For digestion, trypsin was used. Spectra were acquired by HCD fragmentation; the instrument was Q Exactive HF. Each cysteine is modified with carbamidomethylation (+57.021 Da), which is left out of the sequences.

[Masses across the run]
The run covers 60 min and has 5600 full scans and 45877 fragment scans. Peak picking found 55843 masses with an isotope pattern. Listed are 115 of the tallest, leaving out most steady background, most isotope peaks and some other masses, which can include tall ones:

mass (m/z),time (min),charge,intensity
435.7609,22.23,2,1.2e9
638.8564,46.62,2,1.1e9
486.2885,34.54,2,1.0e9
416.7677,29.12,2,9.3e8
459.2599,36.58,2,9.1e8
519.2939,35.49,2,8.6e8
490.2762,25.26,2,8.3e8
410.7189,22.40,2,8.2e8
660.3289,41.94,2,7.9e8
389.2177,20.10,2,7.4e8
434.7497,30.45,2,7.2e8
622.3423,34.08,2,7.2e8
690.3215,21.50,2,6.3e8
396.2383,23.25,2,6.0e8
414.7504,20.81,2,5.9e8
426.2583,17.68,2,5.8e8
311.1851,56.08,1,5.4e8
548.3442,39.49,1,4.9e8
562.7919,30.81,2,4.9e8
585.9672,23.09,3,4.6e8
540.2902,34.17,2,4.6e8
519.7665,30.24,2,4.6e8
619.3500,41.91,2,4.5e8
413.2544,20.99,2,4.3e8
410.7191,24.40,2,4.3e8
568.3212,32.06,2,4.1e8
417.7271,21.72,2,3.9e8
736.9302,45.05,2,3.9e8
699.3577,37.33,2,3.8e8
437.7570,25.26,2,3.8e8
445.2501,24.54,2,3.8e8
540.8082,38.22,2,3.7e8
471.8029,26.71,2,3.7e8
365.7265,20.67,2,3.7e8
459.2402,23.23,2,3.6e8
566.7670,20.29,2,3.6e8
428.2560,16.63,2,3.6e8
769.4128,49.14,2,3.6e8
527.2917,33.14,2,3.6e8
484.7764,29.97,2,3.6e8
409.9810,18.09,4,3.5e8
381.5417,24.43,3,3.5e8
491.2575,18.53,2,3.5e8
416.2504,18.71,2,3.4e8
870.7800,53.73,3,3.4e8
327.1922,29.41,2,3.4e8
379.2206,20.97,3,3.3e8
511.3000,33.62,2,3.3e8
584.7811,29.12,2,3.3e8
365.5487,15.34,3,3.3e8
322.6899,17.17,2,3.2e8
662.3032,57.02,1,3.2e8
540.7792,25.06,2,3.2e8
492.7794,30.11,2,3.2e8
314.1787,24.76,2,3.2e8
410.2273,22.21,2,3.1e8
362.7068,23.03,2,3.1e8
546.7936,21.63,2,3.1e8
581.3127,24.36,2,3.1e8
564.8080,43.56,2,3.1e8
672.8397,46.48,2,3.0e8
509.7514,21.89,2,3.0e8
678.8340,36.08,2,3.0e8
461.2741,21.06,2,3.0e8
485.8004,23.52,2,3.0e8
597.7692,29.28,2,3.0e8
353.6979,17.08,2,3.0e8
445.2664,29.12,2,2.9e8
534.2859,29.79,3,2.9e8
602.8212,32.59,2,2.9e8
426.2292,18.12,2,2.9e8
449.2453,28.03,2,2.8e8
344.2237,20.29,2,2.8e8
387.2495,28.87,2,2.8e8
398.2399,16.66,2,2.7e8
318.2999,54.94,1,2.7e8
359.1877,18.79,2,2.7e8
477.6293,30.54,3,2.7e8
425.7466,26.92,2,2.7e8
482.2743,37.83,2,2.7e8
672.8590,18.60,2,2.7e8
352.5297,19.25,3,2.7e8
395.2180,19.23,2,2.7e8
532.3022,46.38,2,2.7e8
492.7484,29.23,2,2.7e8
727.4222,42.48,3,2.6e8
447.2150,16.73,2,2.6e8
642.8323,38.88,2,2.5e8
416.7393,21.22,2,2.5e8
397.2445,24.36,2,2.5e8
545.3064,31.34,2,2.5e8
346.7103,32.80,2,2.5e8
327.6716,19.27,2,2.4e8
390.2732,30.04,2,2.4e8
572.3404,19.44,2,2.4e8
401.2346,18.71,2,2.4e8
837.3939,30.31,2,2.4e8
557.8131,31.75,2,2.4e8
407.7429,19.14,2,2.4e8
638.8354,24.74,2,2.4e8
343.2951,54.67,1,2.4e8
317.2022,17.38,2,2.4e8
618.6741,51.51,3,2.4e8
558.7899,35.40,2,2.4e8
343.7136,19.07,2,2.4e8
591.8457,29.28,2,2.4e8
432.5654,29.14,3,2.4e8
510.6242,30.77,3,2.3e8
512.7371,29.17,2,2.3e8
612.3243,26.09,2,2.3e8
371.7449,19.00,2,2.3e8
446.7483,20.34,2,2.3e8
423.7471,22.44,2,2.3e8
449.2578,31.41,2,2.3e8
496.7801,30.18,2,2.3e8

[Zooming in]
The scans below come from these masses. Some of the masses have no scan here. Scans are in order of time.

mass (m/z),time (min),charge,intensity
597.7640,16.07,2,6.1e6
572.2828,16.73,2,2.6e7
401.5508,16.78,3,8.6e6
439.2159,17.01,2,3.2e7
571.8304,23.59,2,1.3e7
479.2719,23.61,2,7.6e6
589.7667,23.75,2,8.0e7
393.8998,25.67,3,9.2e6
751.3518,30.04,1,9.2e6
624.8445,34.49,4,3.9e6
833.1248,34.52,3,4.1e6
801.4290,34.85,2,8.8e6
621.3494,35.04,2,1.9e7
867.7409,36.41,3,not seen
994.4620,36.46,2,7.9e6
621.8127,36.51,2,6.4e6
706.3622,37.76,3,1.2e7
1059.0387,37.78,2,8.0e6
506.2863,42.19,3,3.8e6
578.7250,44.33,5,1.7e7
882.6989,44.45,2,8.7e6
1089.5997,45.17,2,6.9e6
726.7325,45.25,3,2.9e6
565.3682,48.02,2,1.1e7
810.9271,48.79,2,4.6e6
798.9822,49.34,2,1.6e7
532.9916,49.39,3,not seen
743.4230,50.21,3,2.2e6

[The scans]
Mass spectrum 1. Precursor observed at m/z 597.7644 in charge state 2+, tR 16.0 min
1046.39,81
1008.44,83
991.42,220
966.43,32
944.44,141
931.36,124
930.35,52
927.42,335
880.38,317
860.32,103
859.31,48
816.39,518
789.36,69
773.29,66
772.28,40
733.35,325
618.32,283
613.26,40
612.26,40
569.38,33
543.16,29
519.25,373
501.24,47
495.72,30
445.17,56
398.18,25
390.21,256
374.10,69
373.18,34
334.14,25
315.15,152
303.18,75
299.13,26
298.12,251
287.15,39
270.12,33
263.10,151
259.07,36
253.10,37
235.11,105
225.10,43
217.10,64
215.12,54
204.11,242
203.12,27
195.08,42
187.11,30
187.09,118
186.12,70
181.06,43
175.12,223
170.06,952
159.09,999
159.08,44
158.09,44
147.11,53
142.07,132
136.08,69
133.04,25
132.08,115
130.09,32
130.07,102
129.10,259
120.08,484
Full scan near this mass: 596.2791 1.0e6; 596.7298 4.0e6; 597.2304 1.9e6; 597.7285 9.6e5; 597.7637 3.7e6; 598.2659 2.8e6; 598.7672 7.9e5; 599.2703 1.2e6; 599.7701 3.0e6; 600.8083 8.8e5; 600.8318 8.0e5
Explained peaks: immonium W = 159.09, y8-CH4SO = 816.39, y5 = 519.25, y7 = 733.35, y8 = 880.38, y6 = 618.32, y4 = 390.21, b2-NH3 = 298.12, y1 = 175.12, y9-NH3 = 991.42, b2 = 315.15, y9-CH4SO = 944.44, b8-H2O = 931.36, y9 = 1008.44, y3 = 303.18, y5-H2O = 501.24, y1-NH3 = 158.09, a2 = 287.15, y4-NH3 = 373.18, y9-H2O++ = 495.72, b3-CH4SO = 398.18
Possible sequences:
  WQM(ox)DVESGAR	99%
Apparently also in the isolation window: FDASCNCYR (2+, m/z 596.73): b2 = 263.10, b3 = 334.14, y4 = 612.26, y5 = 772.28, y6 = 859.31, y7 = 930.35

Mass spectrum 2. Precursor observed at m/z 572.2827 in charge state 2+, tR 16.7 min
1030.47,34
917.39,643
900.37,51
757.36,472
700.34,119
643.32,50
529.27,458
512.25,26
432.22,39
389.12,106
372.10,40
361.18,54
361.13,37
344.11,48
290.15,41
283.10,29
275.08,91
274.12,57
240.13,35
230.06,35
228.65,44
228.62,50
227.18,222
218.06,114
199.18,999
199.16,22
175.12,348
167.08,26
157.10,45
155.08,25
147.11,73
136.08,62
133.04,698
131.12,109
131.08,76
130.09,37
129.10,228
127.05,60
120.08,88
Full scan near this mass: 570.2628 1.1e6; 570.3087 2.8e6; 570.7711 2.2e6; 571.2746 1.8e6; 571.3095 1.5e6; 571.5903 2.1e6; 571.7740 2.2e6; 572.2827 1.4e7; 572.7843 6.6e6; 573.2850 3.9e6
Explained peaks: a2 = 199.18, immonium C(cam) = 133.04, y9 = 917.39, y8 = 757.36, y5 = 529.27, y1 = 175.12, b2 = 227.18, y7 = 700.34, internal CG = 218.06, internal CGGN = 389.12, internal CGG = 275.08, internal LC = 274.12, y3 = 361.18, y9-NH3 = 900.37, y6 = 643.32, y2 = 290.15, y4 = 432.22, internal PAA = 240.13, y10 = 1030.47, y5-NH3 = 512.25
Possible sequences:
  LLCGGNPAADR	99%

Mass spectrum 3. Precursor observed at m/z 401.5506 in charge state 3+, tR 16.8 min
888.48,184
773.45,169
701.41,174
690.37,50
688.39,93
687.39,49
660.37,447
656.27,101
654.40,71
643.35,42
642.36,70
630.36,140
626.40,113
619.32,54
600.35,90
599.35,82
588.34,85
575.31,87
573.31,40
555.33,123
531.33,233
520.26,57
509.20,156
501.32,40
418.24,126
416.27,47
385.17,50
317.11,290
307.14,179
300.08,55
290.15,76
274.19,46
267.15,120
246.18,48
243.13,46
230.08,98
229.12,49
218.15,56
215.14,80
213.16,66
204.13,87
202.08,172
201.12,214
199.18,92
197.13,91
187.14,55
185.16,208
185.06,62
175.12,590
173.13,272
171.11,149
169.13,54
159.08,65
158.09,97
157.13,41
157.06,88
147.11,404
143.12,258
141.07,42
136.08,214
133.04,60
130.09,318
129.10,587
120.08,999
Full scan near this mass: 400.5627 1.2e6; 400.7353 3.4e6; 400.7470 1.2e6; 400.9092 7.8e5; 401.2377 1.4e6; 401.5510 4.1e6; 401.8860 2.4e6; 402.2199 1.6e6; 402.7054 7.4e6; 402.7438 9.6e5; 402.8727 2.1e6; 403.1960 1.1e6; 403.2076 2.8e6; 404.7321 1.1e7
Explained peaks: y1 = 175.12, y5 = 660.37, a2 = 173.13, y4 = 531.33, b2 = 201.12, y7 = 888.48, y6 = 773.45, y3 = 418.24, y1-NH3 = 158.09, y2 = 290.15, y5-H2O = 642.36
Possible sequences:
  VTNDIELKDR	99%

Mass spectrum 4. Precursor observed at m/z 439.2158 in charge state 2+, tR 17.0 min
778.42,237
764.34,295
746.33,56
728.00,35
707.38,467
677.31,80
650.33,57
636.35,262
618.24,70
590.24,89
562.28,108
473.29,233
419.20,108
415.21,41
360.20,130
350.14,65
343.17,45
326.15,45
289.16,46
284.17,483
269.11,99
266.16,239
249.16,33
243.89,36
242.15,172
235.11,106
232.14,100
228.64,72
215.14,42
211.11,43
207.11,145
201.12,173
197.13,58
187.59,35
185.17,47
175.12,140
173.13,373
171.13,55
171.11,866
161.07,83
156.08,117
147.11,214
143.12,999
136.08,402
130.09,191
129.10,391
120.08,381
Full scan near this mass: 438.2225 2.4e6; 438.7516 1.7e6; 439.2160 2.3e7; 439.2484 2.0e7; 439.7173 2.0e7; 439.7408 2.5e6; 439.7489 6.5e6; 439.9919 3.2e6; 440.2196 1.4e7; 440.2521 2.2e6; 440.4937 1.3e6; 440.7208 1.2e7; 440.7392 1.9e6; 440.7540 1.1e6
Explained peaks: y2 = 284.17, y1-H2O = 129.10, immonium F = 120.08, a2 = 173.13, y6 = 764.34, y2-H2O = 266.16, y1 = 147.11, y1-NH3 = 130.09, b2 = 201.12, y4 = 562.28, y5 = 677.31, internal SDF = 350.14, y6-H2O = 746.33, y3 = 415.21
Possible sequences:
  ISDFMHK	99%

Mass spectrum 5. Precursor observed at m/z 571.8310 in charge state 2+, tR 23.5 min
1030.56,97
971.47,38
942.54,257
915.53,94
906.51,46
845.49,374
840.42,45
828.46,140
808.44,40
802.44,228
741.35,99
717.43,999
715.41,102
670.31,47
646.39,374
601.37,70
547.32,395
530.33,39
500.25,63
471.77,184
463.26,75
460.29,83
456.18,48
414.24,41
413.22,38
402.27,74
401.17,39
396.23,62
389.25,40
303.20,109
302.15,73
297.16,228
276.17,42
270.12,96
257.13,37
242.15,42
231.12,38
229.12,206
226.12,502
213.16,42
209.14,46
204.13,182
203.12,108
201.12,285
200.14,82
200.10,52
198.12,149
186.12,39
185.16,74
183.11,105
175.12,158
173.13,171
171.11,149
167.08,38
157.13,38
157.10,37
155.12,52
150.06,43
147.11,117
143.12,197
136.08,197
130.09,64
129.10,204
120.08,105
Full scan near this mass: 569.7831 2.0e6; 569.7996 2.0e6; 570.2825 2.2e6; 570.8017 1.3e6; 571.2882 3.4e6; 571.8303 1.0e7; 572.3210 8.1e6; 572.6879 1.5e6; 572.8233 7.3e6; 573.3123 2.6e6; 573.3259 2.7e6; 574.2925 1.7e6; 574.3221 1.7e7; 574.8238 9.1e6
Explained peaks: y7 = 717.43, internal PQ = 226.12, y5 = 547.32, y8 = 845.49, y6 = 646.39, b2 = 201.12, y9 = 942.54, internal PQA = 297.16, internal AV-CO = 143.12, y9++ = 471.77, a2 = 173.13, y1 = 175.12, internal AV = 171.11, internal PQ-CO = 198.12, y8-NH3 = 828.46, b2-H2O = 183.11, y4 = 460.29, y9-NH3++ = 463.26, internal PQAV = 396.23, internal QA = 200.10, y2 = 276.17, y8-H2O++ = 414.24, y3 = 389.25
Possible sequences:
  LSPQAVSAITR	99%

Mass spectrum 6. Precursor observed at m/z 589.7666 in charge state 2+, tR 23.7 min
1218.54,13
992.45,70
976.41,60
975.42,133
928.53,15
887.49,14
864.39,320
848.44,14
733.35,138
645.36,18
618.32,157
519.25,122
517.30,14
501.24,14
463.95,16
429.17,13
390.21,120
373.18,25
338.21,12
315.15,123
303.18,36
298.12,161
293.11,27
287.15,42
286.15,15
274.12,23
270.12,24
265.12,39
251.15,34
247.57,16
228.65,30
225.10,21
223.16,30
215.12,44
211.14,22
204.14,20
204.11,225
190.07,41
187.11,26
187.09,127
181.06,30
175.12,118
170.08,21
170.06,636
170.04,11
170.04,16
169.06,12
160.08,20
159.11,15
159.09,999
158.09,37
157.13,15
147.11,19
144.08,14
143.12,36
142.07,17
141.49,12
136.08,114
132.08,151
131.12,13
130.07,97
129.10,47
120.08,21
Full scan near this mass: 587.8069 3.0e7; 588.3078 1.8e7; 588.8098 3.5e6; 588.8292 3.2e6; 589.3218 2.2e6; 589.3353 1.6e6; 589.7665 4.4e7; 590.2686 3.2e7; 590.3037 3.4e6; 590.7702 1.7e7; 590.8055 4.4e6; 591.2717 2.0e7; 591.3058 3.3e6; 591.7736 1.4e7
Against scan 1, the neutral mass is about 16.00 Da lighter. Shared peaks include that scan's b2, y1, y3, y4, y5, y6 and y7. Shifted by that mass: scan 1's y8 to 864.39, y9 to 992.45.
Explained peaks: immonium W = 159.09, y8 = 864.39, b2-NH3 = 298.12, y6 = 618.32, y7 = 733.35, y9-NH3 = 975.42, b2 = 315.15, y5 = 519.25, y4 = 390.21, y1 = 175.12, y9 = 992.45, a2 = 287.15, y1-NH3 = 158.09, y3 = 303.18, y4-NH3 = 373.18, y3-NH3 = 286.15, y5-H2O = 501.24
Possible sequences:
  WQMDVESGAR	99%

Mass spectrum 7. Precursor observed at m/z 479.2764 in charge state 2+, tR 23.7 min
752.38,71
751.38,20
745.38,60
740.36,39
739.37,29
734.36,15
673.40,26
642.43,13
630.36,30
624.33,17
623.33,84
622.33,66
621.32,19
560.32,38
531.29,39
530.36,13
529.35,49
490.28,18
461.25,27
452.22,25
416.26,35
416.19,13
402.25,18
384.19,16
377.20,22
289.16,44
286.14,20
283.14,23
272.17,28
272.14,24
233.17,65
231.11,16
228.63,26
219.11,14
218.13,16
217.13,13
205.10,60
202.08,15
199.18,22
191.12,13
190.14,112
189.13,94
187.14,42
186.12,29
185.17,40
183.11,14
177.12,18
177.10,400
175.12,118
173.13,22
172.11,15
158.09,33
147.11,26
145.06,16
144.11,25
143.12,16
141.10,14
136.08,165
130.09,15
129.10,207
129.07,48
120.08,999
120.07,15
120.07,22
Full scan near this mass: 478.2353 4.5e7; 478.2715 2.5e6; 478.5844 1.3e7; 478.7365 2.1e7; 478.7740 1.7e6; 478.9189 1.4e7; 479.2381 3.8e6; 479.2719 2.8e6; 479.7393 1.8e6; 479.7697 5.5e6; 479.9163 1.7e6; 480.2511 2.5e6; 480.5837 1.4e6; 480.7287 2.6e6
Explained peaks: none made
Possible sequences: no confident match

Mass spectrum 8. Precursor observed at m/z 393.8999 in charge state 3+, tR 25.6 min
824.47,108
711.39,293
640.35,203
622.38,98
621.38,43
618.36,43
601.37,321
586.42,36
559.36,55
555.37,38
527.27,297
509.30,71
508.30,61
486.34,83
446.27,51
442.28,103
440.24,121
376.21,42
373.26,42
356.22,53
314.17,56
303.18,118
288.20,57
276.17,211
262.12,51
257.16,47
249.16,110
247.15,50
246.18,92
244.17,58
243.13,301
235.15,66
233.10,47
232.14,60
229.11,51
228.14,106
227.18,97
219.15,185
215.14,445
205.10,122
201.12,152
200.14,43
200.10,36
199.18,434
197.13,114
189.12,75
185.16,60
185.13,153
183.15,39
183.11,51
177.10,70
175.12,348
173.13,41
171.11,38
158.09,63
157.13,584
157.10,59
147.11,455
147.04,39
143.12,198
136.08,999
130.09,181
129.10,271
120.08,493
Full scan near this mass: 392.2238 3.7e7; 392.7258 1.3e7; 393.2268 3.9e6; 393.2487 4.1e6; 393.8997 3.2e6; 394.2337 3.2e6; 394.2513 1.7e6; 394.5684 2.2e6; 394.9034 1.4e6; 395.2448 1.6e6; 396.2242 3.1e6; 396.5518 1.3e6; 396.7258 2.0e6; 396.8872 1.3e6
Explained peaks: a2 = 199.18, y1 = 175.12, y5 = 527.27, y7 = 711.39, y6 = 640.35, y4 = 440.24, y3 = 303.18, y8 = 824.47, b2 = 227.18, y1-NH3 = 158.09, internal ELA = 314.17, b3 = 356.22
Possible sequences:
  ILELALSHGAR	99%

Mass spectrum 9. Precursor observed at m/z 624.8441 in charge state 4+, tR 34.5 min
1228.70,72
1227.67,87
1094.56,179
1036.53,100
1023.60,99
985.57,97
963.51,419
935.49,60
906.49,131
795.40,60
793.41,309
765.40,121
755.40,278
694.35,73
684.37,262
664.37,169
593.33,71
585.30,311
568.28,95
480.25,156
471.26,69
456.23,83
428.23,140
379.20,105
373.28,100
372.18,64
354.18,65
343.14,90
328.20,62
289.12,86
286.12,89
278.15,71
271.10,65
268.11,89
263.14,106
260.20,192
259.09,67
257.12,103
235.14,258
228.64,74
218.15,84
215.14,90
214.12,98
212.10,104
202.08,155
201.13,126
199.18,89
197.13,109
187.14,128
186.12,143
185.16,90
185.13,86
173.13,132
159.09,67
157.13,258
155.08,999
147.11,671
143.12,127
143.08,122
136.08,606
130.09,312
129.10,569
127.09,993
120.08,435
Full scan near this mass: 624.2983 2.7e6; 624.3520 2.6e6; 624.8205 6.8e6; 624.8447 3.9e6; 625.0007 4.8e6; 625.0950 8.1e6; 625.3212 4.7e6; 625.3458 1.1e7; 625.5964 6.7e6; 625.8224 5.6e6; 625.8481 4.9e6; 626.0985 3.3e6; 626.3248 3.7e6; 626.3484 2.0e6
Explained peaks: y1 = 147.11, y1-H2O = 129.10, b2-H2O++ = 120.08, y1-NH3 = 130.09, b5 = 585.30, b7 = 755.40, b6 = 684.37, y2 = 260.20, y3++ = 187.14, y3 = 373.28, y10 = 1023.60, b5-NH3 = 568.28, y12 = 1227.67, internal SNS = 289.12, b4 = 471.26, b3-H2O = 354.18, internal SNS-H2O = 271.10, b3 = 372.18
Possible sequences:
  KQDVNVAISNSLGFGGHNATILLK	90%
Apparently also in the isolation window: GPMGLEALTTMK (2+, m/z 624.82): b2 = 155.08, y2 = 278.15, b3 = 286.12, b4 = 343.14, y3 = 379.20, b5 = 456.23, y4 = 480.25, y5 = 593.33, y6 = 664.37, y7 = 793.41, y8 = 906.49, y9 = 963.51, y10 = 1094.56

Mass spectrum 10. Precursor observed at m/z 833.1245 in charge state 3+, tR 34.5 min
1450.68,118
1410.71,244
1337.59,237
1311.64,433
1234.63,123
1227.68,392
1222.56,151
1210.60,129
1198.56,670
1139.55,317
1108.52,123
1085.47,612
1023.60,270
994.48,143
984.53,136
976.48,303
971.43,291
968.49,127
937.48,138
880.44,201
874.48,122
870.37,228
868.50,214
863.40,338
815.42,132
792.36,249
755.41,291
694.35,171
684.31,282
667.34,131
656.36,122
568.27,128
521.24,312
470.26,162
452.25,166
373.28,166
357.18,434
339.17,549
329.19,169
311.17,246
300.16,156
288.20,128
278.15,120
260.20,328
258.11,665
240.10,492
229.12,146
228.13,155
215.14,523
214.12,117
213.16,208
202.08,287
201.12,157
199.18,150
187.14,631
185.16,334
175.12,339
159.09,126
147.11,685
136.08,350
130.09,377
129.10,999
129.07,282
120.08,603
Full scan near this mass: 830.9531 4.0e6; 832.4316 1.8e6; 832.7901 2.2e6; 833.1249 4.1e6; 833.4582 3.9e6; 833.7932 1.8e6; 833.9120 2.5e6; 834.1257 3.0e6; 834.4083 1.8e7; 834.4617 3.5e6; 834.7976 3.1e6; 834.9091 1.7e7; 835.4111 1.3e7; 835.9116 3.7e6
Explained peaks: y1-H2O = 129.10, y1 = 147.11, y3++ = 187.14, b2-H2O++ = 120.08, y12 = 1227.68, y1-NH3 = 130.09, y2 = 260.20, b7 = 755.41, y10 = 1023.60, y3 = 373.28, b6-NH3 = 667.34, b5-NH3 = 568.27
Possible sequences:
  KQDVNVAISNSLGFGGHNATILLK isolated at M+1	90%

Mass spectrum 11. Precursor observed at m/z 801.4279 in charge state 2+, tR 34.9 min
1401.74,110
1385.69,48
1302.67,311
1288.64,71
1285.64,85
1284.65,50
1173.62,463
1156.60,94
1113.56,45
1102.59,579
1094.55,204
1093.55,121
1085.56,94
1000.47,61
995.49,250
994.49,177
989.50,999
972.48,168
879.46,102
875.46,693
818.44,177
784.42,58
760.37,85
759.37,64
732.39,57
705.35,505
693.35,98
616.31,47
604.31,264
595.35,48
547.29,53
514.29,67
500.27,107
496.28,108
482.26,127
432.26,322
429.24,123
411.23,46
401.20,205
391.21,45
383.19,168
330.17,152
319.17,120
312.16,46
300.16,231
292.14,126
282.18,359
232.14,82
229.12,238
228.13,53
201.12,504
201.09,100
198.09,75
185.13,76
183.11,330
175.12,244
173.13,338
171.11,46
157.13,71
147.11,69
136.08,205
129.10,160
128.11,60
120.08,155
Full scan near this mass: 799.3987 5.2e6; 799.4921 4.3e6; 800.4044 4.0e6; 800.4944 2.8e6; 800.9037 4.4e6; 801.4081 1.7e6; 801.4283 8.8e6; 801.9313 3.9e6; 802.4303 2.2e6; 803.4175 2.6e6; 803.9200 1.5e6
Explained peaks: y10 = 989.50, y9 = 875.46, y11 = 1102.59, y7 = 705.35, b2 = 201.12, y12 = 1173.62, b3-H2O = 282.18, a2 = 173.13, b2-H2O = 183.11, y4 = 432.26, y13 = 1302.67, y6 = 604.31, y1 = 175.12, internal VE = 229.12, internal VEA = 300.16, y8 = 818.44, y10-NH3 = 972.48, internal TVE = 330.17, b5-H2O = 482.26, b4 = 429.24, y3 = 319.17, y14 = 1401.74, b5 = 500.27, internal EA = 201.09, y11-NH3 = 1085.56, y12-NH3 = 1156.60, y13-NH3 = 1285.64, y2 = 232.14, internal AL = 185.13, internal AL-CO = 157.13, b8 = 784.42, internal LN = 228.13, y5 = 547.29, y13-H2O = 1284.65, b6-H2O = 595.35, internal TVE-H2O = 312.16, internal GL = 171.11
Possible sequences:
  VTVEALNGLTGDLSGR	99%

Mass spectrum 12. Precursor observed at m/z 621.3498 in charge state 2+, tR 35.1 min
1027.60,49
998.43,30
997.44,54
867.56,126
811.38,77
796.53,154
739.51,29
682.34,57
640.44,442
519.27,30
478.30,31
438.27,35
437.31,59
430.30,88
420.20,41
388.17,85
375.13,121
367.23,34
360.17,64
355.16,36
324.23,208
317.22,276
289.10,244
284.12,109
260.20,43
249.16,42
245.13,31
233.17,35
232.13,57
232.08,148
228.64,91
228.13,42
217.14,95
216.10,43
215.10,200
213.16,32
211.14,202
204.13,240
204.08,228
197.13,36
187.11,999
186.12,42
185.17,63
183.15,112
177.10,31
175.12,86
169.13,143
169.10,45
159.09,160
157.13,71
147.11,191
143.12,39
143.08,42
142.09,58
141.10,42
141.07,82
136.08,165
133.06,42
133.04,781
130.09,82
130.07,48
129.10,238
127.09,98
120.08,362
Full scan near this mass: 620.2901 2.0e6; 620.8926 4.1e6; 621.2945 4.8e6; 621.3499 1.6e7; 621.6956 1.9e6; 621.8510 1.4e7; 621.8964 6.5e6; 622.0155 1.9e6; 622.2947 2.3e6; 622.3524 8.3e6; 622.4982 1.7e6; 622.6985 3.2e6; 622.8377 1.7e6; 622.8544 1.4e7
Explained peaks: a2 = 187.11, immonium C(cam) = 133.04, y6 = 640.44, y3 = 317.22, internal CAG = 289.10, y2 = 204.13, y1-H2O = 129.10, internal PLI = 324.23, b2 = 215.10, y1 = 147.11, y8 = 796.53, y9 = 867.56, b3 = 375.13, y4 = 430.30, internal VCAG = 388.17, y1-NH3 = 130.09, internal PLIL = 437.31, y10 = 1027.60, y2-H2O = 186.12, internal AGV = 228.13, internal GVPL = 367.23, y7 = 739.51
Possible sequences:
  DVCAGVPLILGK	99%
Apparently also in the isolation window: IMWEYVGMGR (2+, m/z 621.29): y1 = 175.12, b2 = 245.13, y4 = 420.20, y5 = 519.27, y6 = 682.34, y7 = 811.38

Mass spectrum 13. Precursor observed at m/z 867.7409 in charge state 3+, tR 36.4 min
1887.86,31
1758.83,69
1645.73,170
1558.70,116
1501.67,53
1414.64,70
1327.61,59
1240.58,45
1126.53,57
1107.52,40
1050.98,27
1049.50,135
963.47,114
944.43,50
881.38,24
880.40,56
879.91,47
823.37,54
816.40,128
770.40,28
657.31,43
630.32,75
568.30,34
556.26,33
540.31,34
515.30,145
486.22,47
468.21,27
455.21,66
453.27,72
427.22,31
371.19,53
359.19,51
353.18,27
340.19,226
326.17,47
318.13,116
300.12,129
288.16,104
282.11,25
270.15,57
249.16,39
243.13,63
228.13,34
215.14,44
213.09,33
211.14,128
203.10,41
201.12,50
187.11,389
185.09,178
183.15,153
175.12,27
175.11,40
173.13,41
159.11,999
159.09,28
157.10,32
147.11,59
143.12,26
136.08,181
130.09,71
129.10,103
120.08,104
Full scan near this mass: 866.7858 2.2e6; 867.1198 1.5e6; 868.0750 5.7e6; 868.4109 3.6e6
Explained peaks: a2 = 159.11, b2 = 187.11, internal PLE = 340.19, immonium Y = 136.08, internal DP-CO = 185.09, y14 = 1645.73, internal PL-CO = 183.15, y4 = 515.30, y18++ = 1049.50, internal TTD-H2O = 300.12, y6 = 816.40, internal PL = 211.14, y13 = 1558.70, internal TTD = 318.13, y7 = 963.47, immonium F = 120.08, b3 = 288.16, y1-H2O = 129.10, y5 = 630.32, internal PLEL = 453.27, y1-NH3 = 130.09, y11 = 1414.64, y15 = 1758.83, internal DPLE = 455.21, internal LE = 243.13, y10 = 1327.61, y1 = 147.11, b3-H2O = 270.15, y8 = 1126.53, y14++ = 823.37, b4-H2O = 371.19, y12 = 1501.67, y3 = 359.19, internal VT = 201.12, y16++ = 944.43, y15++ = 879.91, b5-H2O = 486.22, internal DPL = 326.17, y9 = 1240.58, internal LE-CO = 215.14, internal VT-CO = 173.13, internal TT = 203.10, internal TT-CO = 175.11, internal PLELS = 540.31, internal DP = 213.09, y16 = 1887.86, internal TDPL = 427.22, immonium W = 159.09
Possible sequences:
  SVTTDPLELSGSSSNYFWDRPDK	99%

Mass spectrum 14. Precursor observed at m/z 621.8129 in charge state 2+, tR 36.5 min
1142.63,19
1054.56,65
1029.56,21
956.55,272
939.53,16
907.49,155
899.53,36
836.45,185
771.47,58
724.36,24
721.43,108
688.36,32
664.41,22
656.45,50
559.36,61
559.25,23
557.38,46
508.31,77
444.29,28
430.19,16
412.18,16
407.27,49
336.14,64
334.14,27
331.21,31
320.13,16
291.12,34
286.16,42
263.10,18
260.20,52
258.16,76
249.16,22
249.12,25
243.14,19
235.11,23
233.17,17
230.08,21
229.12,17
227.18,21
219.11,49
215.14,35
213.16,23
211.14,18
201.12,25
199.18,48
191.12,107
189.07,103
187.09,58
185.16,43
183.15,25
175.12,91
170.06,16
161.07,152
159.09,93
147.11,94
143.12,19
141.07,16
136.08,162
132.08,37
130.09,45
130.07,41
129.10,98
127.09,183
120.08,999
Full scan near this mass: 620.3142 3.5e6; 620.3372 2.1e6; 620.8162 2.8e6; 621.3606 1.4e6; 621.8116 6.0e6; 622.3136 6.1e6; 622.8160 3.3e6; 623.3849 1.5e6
Explained peaks: immonium F = 120.08, y8 = 836.45, y9 = 907.49, a2 = 161.07, y7 = 721.43, internal FA-CO = 191.12, b2 = 189.07, y1-H2O = 129.10, y1 = 147.11, y4 = 508.31, y10 = 1054.56, b3 = 336.14, y2 = 260.20, y3 = 407.27, internal FA = 219.11, y1-NH3 = 130.09, internal FAD = 334.14, internal VT = 201.12, internal TF = 249.12, y6 = 664.41, internal DGG = 230.08
Possible sequences:
  GMFADGGVTFLK	99%
Apparently also in the isolation window: VWGQDVLLGVR (2+, m/z 621.35): y1 = 175.12, b2 = 286.16, y3 = 331.21, y4 = 444.29, y6 = 656.45, y7 = 771.47, y8 = 899.53, y9 = 956.55, y10 = 1142.63

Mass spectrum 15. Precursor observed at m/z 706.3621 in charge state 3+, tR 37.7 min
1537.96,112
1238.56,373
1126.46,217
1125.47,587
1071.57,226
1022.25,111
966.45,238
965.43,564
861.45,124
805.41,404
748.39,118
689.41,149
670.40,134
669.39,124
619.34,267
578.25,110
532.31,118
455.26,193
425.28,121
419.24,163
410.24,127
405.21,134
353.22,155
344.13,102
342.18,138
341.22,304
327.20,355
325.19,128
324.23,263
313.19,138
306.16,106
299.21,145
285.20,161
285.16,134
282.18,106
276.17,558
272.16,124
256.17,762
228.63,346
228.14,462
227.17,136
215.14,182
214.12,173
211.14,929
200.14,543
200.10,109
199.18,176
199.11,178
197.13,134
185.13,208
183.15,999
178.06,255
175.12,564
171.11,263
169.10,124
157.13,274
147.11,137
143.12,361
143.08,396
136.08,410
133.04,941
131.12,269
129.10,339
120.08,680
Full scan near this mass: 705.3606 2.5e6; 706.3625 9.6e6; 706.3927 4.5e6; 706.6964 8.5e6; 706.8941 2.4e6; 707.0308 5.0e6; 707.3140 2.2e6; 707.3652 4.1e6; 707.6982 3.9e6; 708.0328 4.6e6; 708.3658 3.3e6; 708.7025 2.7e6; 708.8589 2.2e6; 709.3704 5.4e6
Explained peaks: immonium C(cam) = 133.04, b3 = 256.17, y9 = 1125.47, y1 = 175.12, y8 = 965.43, y2 = 276.17, y7 = 805.41, b2 = 143.08, y10 = 1238.56, b4 = 327.20, y5 = 619.34, internal PII = 324.23, b6 = 455.26, a4 = 299.21, internal LAAG = 313.19, y3 = 405.21, internal GIT = 272.16, b8 = 669.39, internal ITPI = 425.28, y6 = 748.39, internal AAG = 200.10
Possible sequences:
  AALAAGITPIICCGETLETR	99%

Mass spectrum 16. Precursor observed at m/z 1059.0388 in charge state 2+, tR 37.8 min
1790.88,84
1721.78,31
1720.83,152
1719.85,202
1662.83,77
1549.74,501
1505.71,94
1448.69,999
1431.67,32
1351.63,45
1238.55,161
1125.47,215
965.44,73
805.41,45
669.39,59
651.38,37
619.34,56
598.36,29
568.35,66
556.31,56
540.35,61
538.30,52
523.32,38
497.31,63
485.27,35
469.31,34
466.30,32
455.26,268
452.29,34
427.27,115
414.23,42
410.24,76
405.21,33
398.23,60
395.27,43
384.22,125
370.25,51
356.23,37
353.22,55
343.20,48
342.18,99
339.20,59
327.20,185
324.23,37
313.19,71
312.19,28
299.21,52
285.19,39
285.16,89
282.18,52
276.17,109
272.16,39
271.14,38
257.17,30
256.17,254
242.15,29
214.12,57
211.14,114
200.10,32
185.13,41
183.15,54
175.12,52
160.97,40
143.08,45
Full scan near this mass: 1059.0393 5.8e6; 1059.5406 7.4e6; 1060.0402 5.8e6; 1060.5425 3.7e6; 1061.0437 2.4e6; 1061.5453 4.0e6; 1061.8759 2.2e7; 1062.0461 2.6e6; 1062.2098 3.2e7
Same neutral mass as scan 15, in a different charge state and at about the same time. The peaks in common include that scan's y1, y2, y3, y5, y7, y8, y9 and y10.
Explained peaks: y12 = 1448.69, y13 = 1549.74, b6 = 455.26, b3 = 256.17, y9 = 1125.47, y15 = 1719.85, b4 = 327.20, y10 = 1238.55, a6 = 427.27, internal PI = 211.14, y2 = 276.17, y16 = 1790.88, y14 = 1662.83, y8 = 965.44, internal LAAG = 313.19, b7 = 568.35, a7 = 540.35, b8 = 669.39, y5 = 619.34, internal PI-CO = 183.15, a4 = 299.21, y1 = 175.12, internal AGIT = 343.20, y11 = 1351.63, y7 = 805.41, b2 = 143.08, internal AL = 185.13, internal GIT = 272.16, b8-H2O = 651.38, internal PII = 324.23, y3 = 405.21, internal AAG = 200.10, y12-NH3 = 1431.67, internal AGI = 242.15, internal ITP = 312.19
Possible sequences:
  AALAAGITPIICCGETLETR	99%

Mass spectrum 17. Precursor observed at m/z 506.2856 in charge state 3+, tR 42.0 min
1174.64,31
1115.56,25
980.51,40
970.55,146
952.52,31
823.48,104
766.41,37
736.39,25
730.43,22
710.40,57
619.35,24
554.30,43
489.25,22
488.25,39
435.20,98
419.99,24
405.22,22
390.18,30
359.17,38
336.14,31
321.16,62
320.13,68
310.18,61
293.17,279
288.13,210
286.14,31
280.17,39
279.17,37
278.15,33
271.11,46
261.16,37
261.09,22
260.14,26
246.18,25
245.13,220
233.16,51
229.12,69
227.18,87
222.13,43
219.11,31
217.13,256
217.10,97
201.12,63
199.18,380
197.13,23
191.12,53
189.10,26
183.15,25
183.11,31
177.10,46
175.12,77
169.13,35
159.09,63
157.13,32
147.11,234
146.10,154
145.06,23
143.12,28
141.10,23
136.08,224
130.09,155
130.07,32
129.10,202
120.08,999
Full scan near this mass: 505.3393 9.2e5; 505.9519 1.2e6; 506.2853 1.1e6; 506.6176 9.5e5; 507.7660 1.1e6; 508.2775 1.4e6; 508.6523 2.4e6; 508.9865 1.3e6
Explained peaks: none made
Possible sequences: unassigned

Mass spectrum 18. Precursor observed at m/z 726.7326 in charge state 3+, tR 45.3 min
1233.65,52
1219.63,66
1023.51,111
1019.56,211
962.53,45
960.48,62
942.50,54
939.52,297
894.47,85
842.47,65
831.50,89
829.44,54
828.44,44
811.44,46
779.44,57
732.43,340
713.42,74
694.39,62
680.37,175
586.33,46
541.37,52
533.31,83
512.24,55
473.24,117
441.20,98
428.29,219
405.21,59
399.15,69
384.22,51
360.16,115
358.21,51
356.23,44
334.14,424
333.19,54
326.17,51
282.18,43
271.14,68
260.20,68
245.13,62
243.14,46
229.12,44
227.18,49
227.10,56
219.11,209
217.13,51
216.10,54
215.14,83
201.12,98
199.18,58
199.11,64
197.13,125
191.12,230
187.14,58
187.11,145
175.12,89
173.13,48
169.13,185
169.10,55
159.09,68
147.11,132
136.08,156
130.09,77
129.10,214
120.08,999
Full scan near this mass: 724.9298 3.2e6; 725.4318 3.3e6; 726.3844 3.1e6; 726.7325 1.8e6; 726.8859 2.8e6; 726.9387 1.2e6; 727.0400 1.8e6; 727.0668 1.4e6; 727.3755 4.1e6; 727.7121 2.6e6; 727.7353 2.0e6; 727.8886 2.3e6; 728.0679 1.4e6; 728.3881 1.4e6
Explained peaks: y9 = 939.52, y4 = 428.29, y1-H2O = 129.10, y1 = 147.11, y17++ = 831.50, y1-NH3 = 130.09, y7 = 713.42, y2 = 260.20, y8 = 842.47, y5 = 541.37
Possible sequences:
  GMNDVLIIGGGVIPEGDIPALK	90%
Apparently also in the isolation window: FADVGMVPFDLIK (2+, m/z 726.38): b2 = 219.11, b3 = 334.14, y6 = 732.43, y9 = 1019.56, y11 = 1233.65

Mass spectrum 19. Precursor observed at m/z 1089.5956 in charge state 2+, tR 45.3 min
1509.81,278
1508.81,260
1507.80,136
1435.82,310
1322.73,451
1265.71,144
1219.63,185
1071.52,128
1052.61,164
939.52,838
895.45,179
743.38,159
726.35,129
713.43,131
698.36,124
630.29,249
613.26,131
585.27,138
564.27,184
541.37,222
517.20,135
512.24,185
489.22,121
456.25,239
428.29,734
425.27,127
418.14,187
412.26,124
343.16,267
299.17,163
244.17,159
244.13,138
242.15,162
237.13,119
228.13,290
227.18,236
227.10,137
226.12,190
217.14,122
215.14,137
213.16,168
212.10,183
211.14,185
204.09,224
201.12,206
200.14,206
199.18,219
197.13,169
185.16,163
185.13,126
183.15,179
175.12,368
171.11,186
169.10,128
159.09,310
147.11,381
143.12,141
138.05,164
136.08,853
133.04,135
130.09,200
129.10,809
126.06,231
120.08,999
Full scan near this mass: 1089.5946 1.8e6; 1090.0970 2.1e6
Same neutral mass as scan 18, at another charge and at about the same time. Shared peaks include that scan's y1, y4, y5, y7 and y9.
Explained peaks: y9 = 939.52, y1-H2O = 129.10, y4 = 428.29, y14 = 1322.73, y1 = 147.11, y15 = 1435.82, internal IGG = 228.13, b6 = 630.29, y5 = 541.37, y1-NH3 = 130.09, b4 = 418.14, internal PEGDI = 512.24, b9-H2O = 895.45, y10 = 1052.61, b7 = 743.38, y13 = 1265.71, b5 = 517.20, b6-NH3 = 613.26, y7 = 713.43, b7-NH3 = 726.35, a5 = 489.22
Possible sequences:
  GMNDVLIIGGGVIPEGDIPALK	99%

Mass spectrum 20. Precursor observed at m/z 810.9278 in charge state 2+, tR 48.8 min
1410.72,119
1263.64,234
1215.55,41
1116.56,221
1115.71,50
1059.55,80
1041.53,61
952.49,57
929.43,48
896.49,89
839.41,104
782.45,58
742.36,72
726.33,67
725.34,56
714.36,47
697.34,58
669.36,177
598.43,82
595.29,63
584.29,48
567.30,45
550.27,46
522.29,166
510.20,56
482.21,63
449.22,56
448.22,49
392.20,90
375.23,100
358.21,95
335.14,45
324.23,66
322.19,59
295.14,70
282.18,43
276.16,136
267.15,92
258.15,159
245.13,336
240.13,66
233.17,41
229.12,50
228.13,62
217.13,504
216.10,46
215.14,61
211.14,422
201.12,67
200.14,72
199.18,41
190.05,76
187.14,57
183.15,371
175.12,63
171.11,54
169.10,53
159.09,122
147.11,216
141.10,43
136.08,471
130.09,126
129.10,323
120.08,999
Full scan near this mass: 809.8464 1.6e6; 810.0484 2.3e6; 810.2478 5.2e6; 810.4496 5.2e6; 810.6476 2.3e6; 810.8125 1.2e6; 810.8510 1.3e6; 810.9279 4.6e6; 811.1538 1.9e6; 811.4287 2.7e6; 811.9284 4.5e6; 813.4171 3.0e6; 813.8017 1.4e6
Explained peaks: immonium F = 120.08, internal PF-CO = 217.13, immonium Y = 136.08, b2 = 211.14, a2 = 183.15, internal PF = 245.13, y1-H2O = 129.10, y10 = 1263.64, y9 = 1116.56, y1 = 147.11, y5 = 669.36, y4 = 522.29, y2-H2O = 258.15, y2 = 276.16, y1-NH3 = 130.09, y11 = 1410.72, b7 = 839.41, y3 = 375.23, b3 = 358.21, internal FF-CO = 267.15, internal PFF = 392.20, y7 = 896.49, y8 = 1059.55, internal NI-CO = 200.14, internal FF = 295.14, internal VE-CO = 201.12, internal PFFGYN = 726.33, internal FGYN = 482.21, internal NI = 228.13, y8-H2O = 1041.53, y11-NH3++ = 697.34, y6 = 782.45, b8 = 952.49, internal PFFG = 449.22, internal VE = 229.12, internal GYNI = 448.22, internal GYN = 335.14
Possible sequences:
  LPFFGYNIFFVEK	99%

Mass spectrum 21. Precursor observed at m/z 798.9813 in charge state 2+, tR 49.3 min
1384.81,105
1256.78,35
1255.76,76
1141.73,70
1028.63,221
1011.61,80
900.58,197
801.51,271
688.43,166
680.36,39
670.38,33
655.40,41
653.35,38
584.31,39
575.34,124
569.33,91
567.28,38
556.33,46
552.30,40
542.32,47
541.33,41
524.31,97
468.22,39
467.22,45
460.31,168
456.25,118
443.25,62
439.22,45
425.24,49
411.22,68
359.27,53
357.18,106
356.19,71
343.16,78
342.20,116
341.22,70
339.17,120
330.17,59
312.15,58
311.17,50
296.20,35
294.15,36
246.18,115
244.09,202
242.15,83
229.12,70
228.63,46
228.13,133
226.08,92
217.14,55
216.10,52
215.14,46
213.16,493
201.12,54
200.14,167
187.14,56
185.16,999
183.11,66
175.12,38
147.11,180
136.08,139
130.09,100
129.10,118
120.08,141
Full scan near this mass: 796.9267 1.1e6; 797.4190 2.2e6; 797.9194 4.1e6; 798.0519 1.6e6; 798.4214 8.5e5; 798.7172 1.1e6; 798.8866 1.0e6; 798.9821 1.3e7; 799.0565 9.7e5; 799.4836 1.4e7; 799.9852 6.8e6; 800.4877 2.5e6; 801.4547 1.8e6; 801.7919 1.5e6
Explained peaks: a2 = 185.16, b2 = 213.16, y7 = 801.51, y9 = 1028.63, internal EN = 244.09, y8 = 900.58, y1 = 147.11, y4 = 460.31, internal NL-CO = 200.14, y6 = 688.43, internal NL = 228.13, y5 = 575.34, internal ENL-H2O = 339.17, y1-H2O = 129.10, b4 = 456.25, b3 = 342.20, y2 = 246.18, internal ENL = 357.18, y12 = 1384.81, y1-NH3 = 130.09, internal EN-H2O = 226.08, b5 = 569.33, internal LQ = 242.15, y9-NH3 = 1011.61, internal VEN = 343.16, y11 = 1255.76, internal NLQ = 356.19, internal LQV = 341.22, y10 = 1141.73, internal VE = 229.12, internal LLDT = 443.25, internal LDT = 330.17, internal LDT-H2O = 312.15, internal TL-CO = 187.14, internal VE-CO = 201.12, y3 = 359.27, internal EN-CO = 216.10, internal TL = 215.14, b4-NH3 = 439.22, a5 = 541.33, b5-NH3 = 552.30, b6-NH3 = 680.36
Possible sequences:
  LVENLQVLLDTLVK	99%

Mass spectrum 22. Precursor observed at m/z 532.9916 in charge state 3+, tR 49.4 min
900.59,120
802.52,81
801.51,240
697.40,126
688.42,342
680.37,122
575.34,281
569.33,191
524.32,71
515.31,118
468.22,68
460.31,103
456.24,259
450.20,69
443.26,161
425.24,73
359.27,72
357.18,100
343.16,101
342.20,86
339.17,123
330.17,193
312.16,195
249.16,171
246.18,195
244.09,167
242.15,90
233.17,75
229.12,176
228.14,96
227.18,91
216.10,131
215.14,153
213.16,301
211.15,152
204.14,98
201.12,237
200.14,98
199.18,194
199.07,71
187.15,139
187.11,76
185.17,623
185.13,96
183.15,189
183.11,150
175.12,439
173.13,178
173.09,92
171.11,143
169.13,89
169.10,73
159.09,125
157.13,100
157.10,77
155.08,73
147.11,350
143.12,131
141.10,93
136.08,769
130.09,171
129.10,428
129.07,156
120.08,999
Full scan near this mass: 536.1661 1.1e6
The same neutral mass as scan 21, at another charge and at about the same time. Shared peaks include that scan's y1, y2, y3, y4, y5, y6, y7 and y8.
Explained peaks: a2 = 185.17, y1-H2O = 129.10, y1 = 147.11, y6 = 688.42, b2 = 213.16, y5 = 575.34, b4 = 456.24, y7 = 801.51, internal LDT-H2O = 312.16, y2 = 246.18, internal LDT = 330.17, b5 = 569.33, y1-NH3 = 130.09, b6 = 697.40, b6-NH3 = 680.37, y8 = 900.59, y4 = 460.31, internal VEN = 343.16, internal ENL = 357.18, b3 = 342.20, y3 = 359.27
Possible sequences:
  LVENLQVLLDTLVK	99%

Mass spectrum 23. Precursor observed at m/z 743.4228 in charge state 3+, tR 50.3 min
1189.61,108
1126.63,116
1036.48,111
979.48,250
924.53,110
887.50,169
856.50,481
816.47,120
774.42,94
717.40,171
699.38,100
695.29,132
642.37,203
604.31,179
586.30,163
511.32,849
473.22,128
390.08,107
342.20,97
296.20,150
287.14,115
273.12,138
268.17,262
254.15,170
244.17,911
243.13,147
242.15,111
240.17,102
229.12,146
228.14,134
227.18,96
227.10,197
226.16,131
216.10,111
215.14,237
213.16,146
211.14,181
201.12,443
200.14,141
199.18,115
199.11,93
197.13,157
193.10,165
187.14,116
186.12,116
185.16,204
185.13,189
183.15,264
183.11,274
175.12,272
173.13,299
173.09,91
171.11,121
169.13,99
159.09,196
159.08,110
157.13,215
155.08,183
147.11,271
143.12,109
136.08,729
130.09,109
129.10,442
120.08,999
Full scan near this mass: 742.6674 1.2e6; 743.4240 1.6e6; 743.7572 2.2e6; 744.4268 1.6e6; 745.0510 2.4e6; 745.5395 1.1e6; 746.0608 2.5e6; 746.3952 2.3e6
Explained peaks: immonium F = 120.08, y2 = 244.17, y5 = 511.32, y8 = 856.50, b2 = 201.12, y1-H2O = 129.10, a2 = 173.13, b2-H2O = 183.11, y1 = 147.11, internal LP-CO = 183.15, internal PGL = 268.17, internal LT = 215.14, internal AL-CO = 157.13, internal IV-CO = 185.16, y6 = 642.37, internal AL = 185.13, internal PG = 155.08, internal LP = 211.14, b7 = 604.31, b8 = 717.40, b3-H2O = 254.15, b10 = 887.50, b7-H2O = 586.30, internal LT-H2O = 197.13, internal IV = 213.16, internal TGN = 273.12, y2-H2O = 226.16, internal VA = 171.11, b9 = 816.47, internal LT-CO = 187.14, y11 = 1126.63, internal SAGA = 287.14, internal SAG = 216.10, internal SA = 159.08, y1-NH3 = 130.09, internal VA-CO = 143.12, b8-H2O = 699.38
Possible sequences:
  ISAGAGFIVALTGNVLTMPGLPK isolated at M+1	99%

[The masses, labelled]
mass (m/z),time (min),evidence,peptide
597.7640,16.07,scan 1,WQM(ox)DVESGAR
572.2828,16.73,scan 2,LLCGGNPAADR
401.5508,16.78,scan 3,VTNDIELKDR
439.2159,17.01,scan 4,ISDFMHK
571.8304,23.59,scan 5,LSPQAVSAITR
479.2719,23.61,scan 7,no label
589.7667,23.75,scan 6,WQMDVESGAR
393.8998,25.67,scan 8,ILELALSHGAR
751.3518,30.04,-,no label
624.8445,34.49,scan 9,KQDVNVAISNSLGFGGHNATILLK
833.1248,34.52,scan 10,KQDVNVAISNSLGFGGHNATILLK isolated at M+1
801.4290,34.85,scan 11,VTVEALNGLTGDLSGR
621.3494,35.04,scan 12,DVCAGVPLILGK
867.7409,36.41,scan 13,SVTTDPLELSGSSSNYFWDRPDK
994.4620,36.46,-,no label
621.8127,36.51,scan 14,GMFADGGVTFLK
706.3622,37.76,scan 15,AALAAGITPIICCGETLETR
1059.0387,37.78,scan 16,AALAAGITPIICCGETLETR
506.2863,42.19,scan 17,no label
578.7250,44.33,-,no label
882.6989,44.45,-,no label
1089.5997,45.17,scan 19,GMNDVLIIGGGVIPEGDIPALK
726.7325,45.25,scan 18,GMNDVLIIGGGVIPEGDIPALK
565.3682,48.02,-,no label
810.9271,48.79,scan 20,LPFFGYNIFFVEK
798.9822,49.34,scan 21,LVENLQVLLDTLVK
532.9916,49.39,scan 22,LVENLQVLLDTLVK
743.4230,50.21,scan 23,ISAGAGFIVALTGNVLTMPGLPK isolated at M+1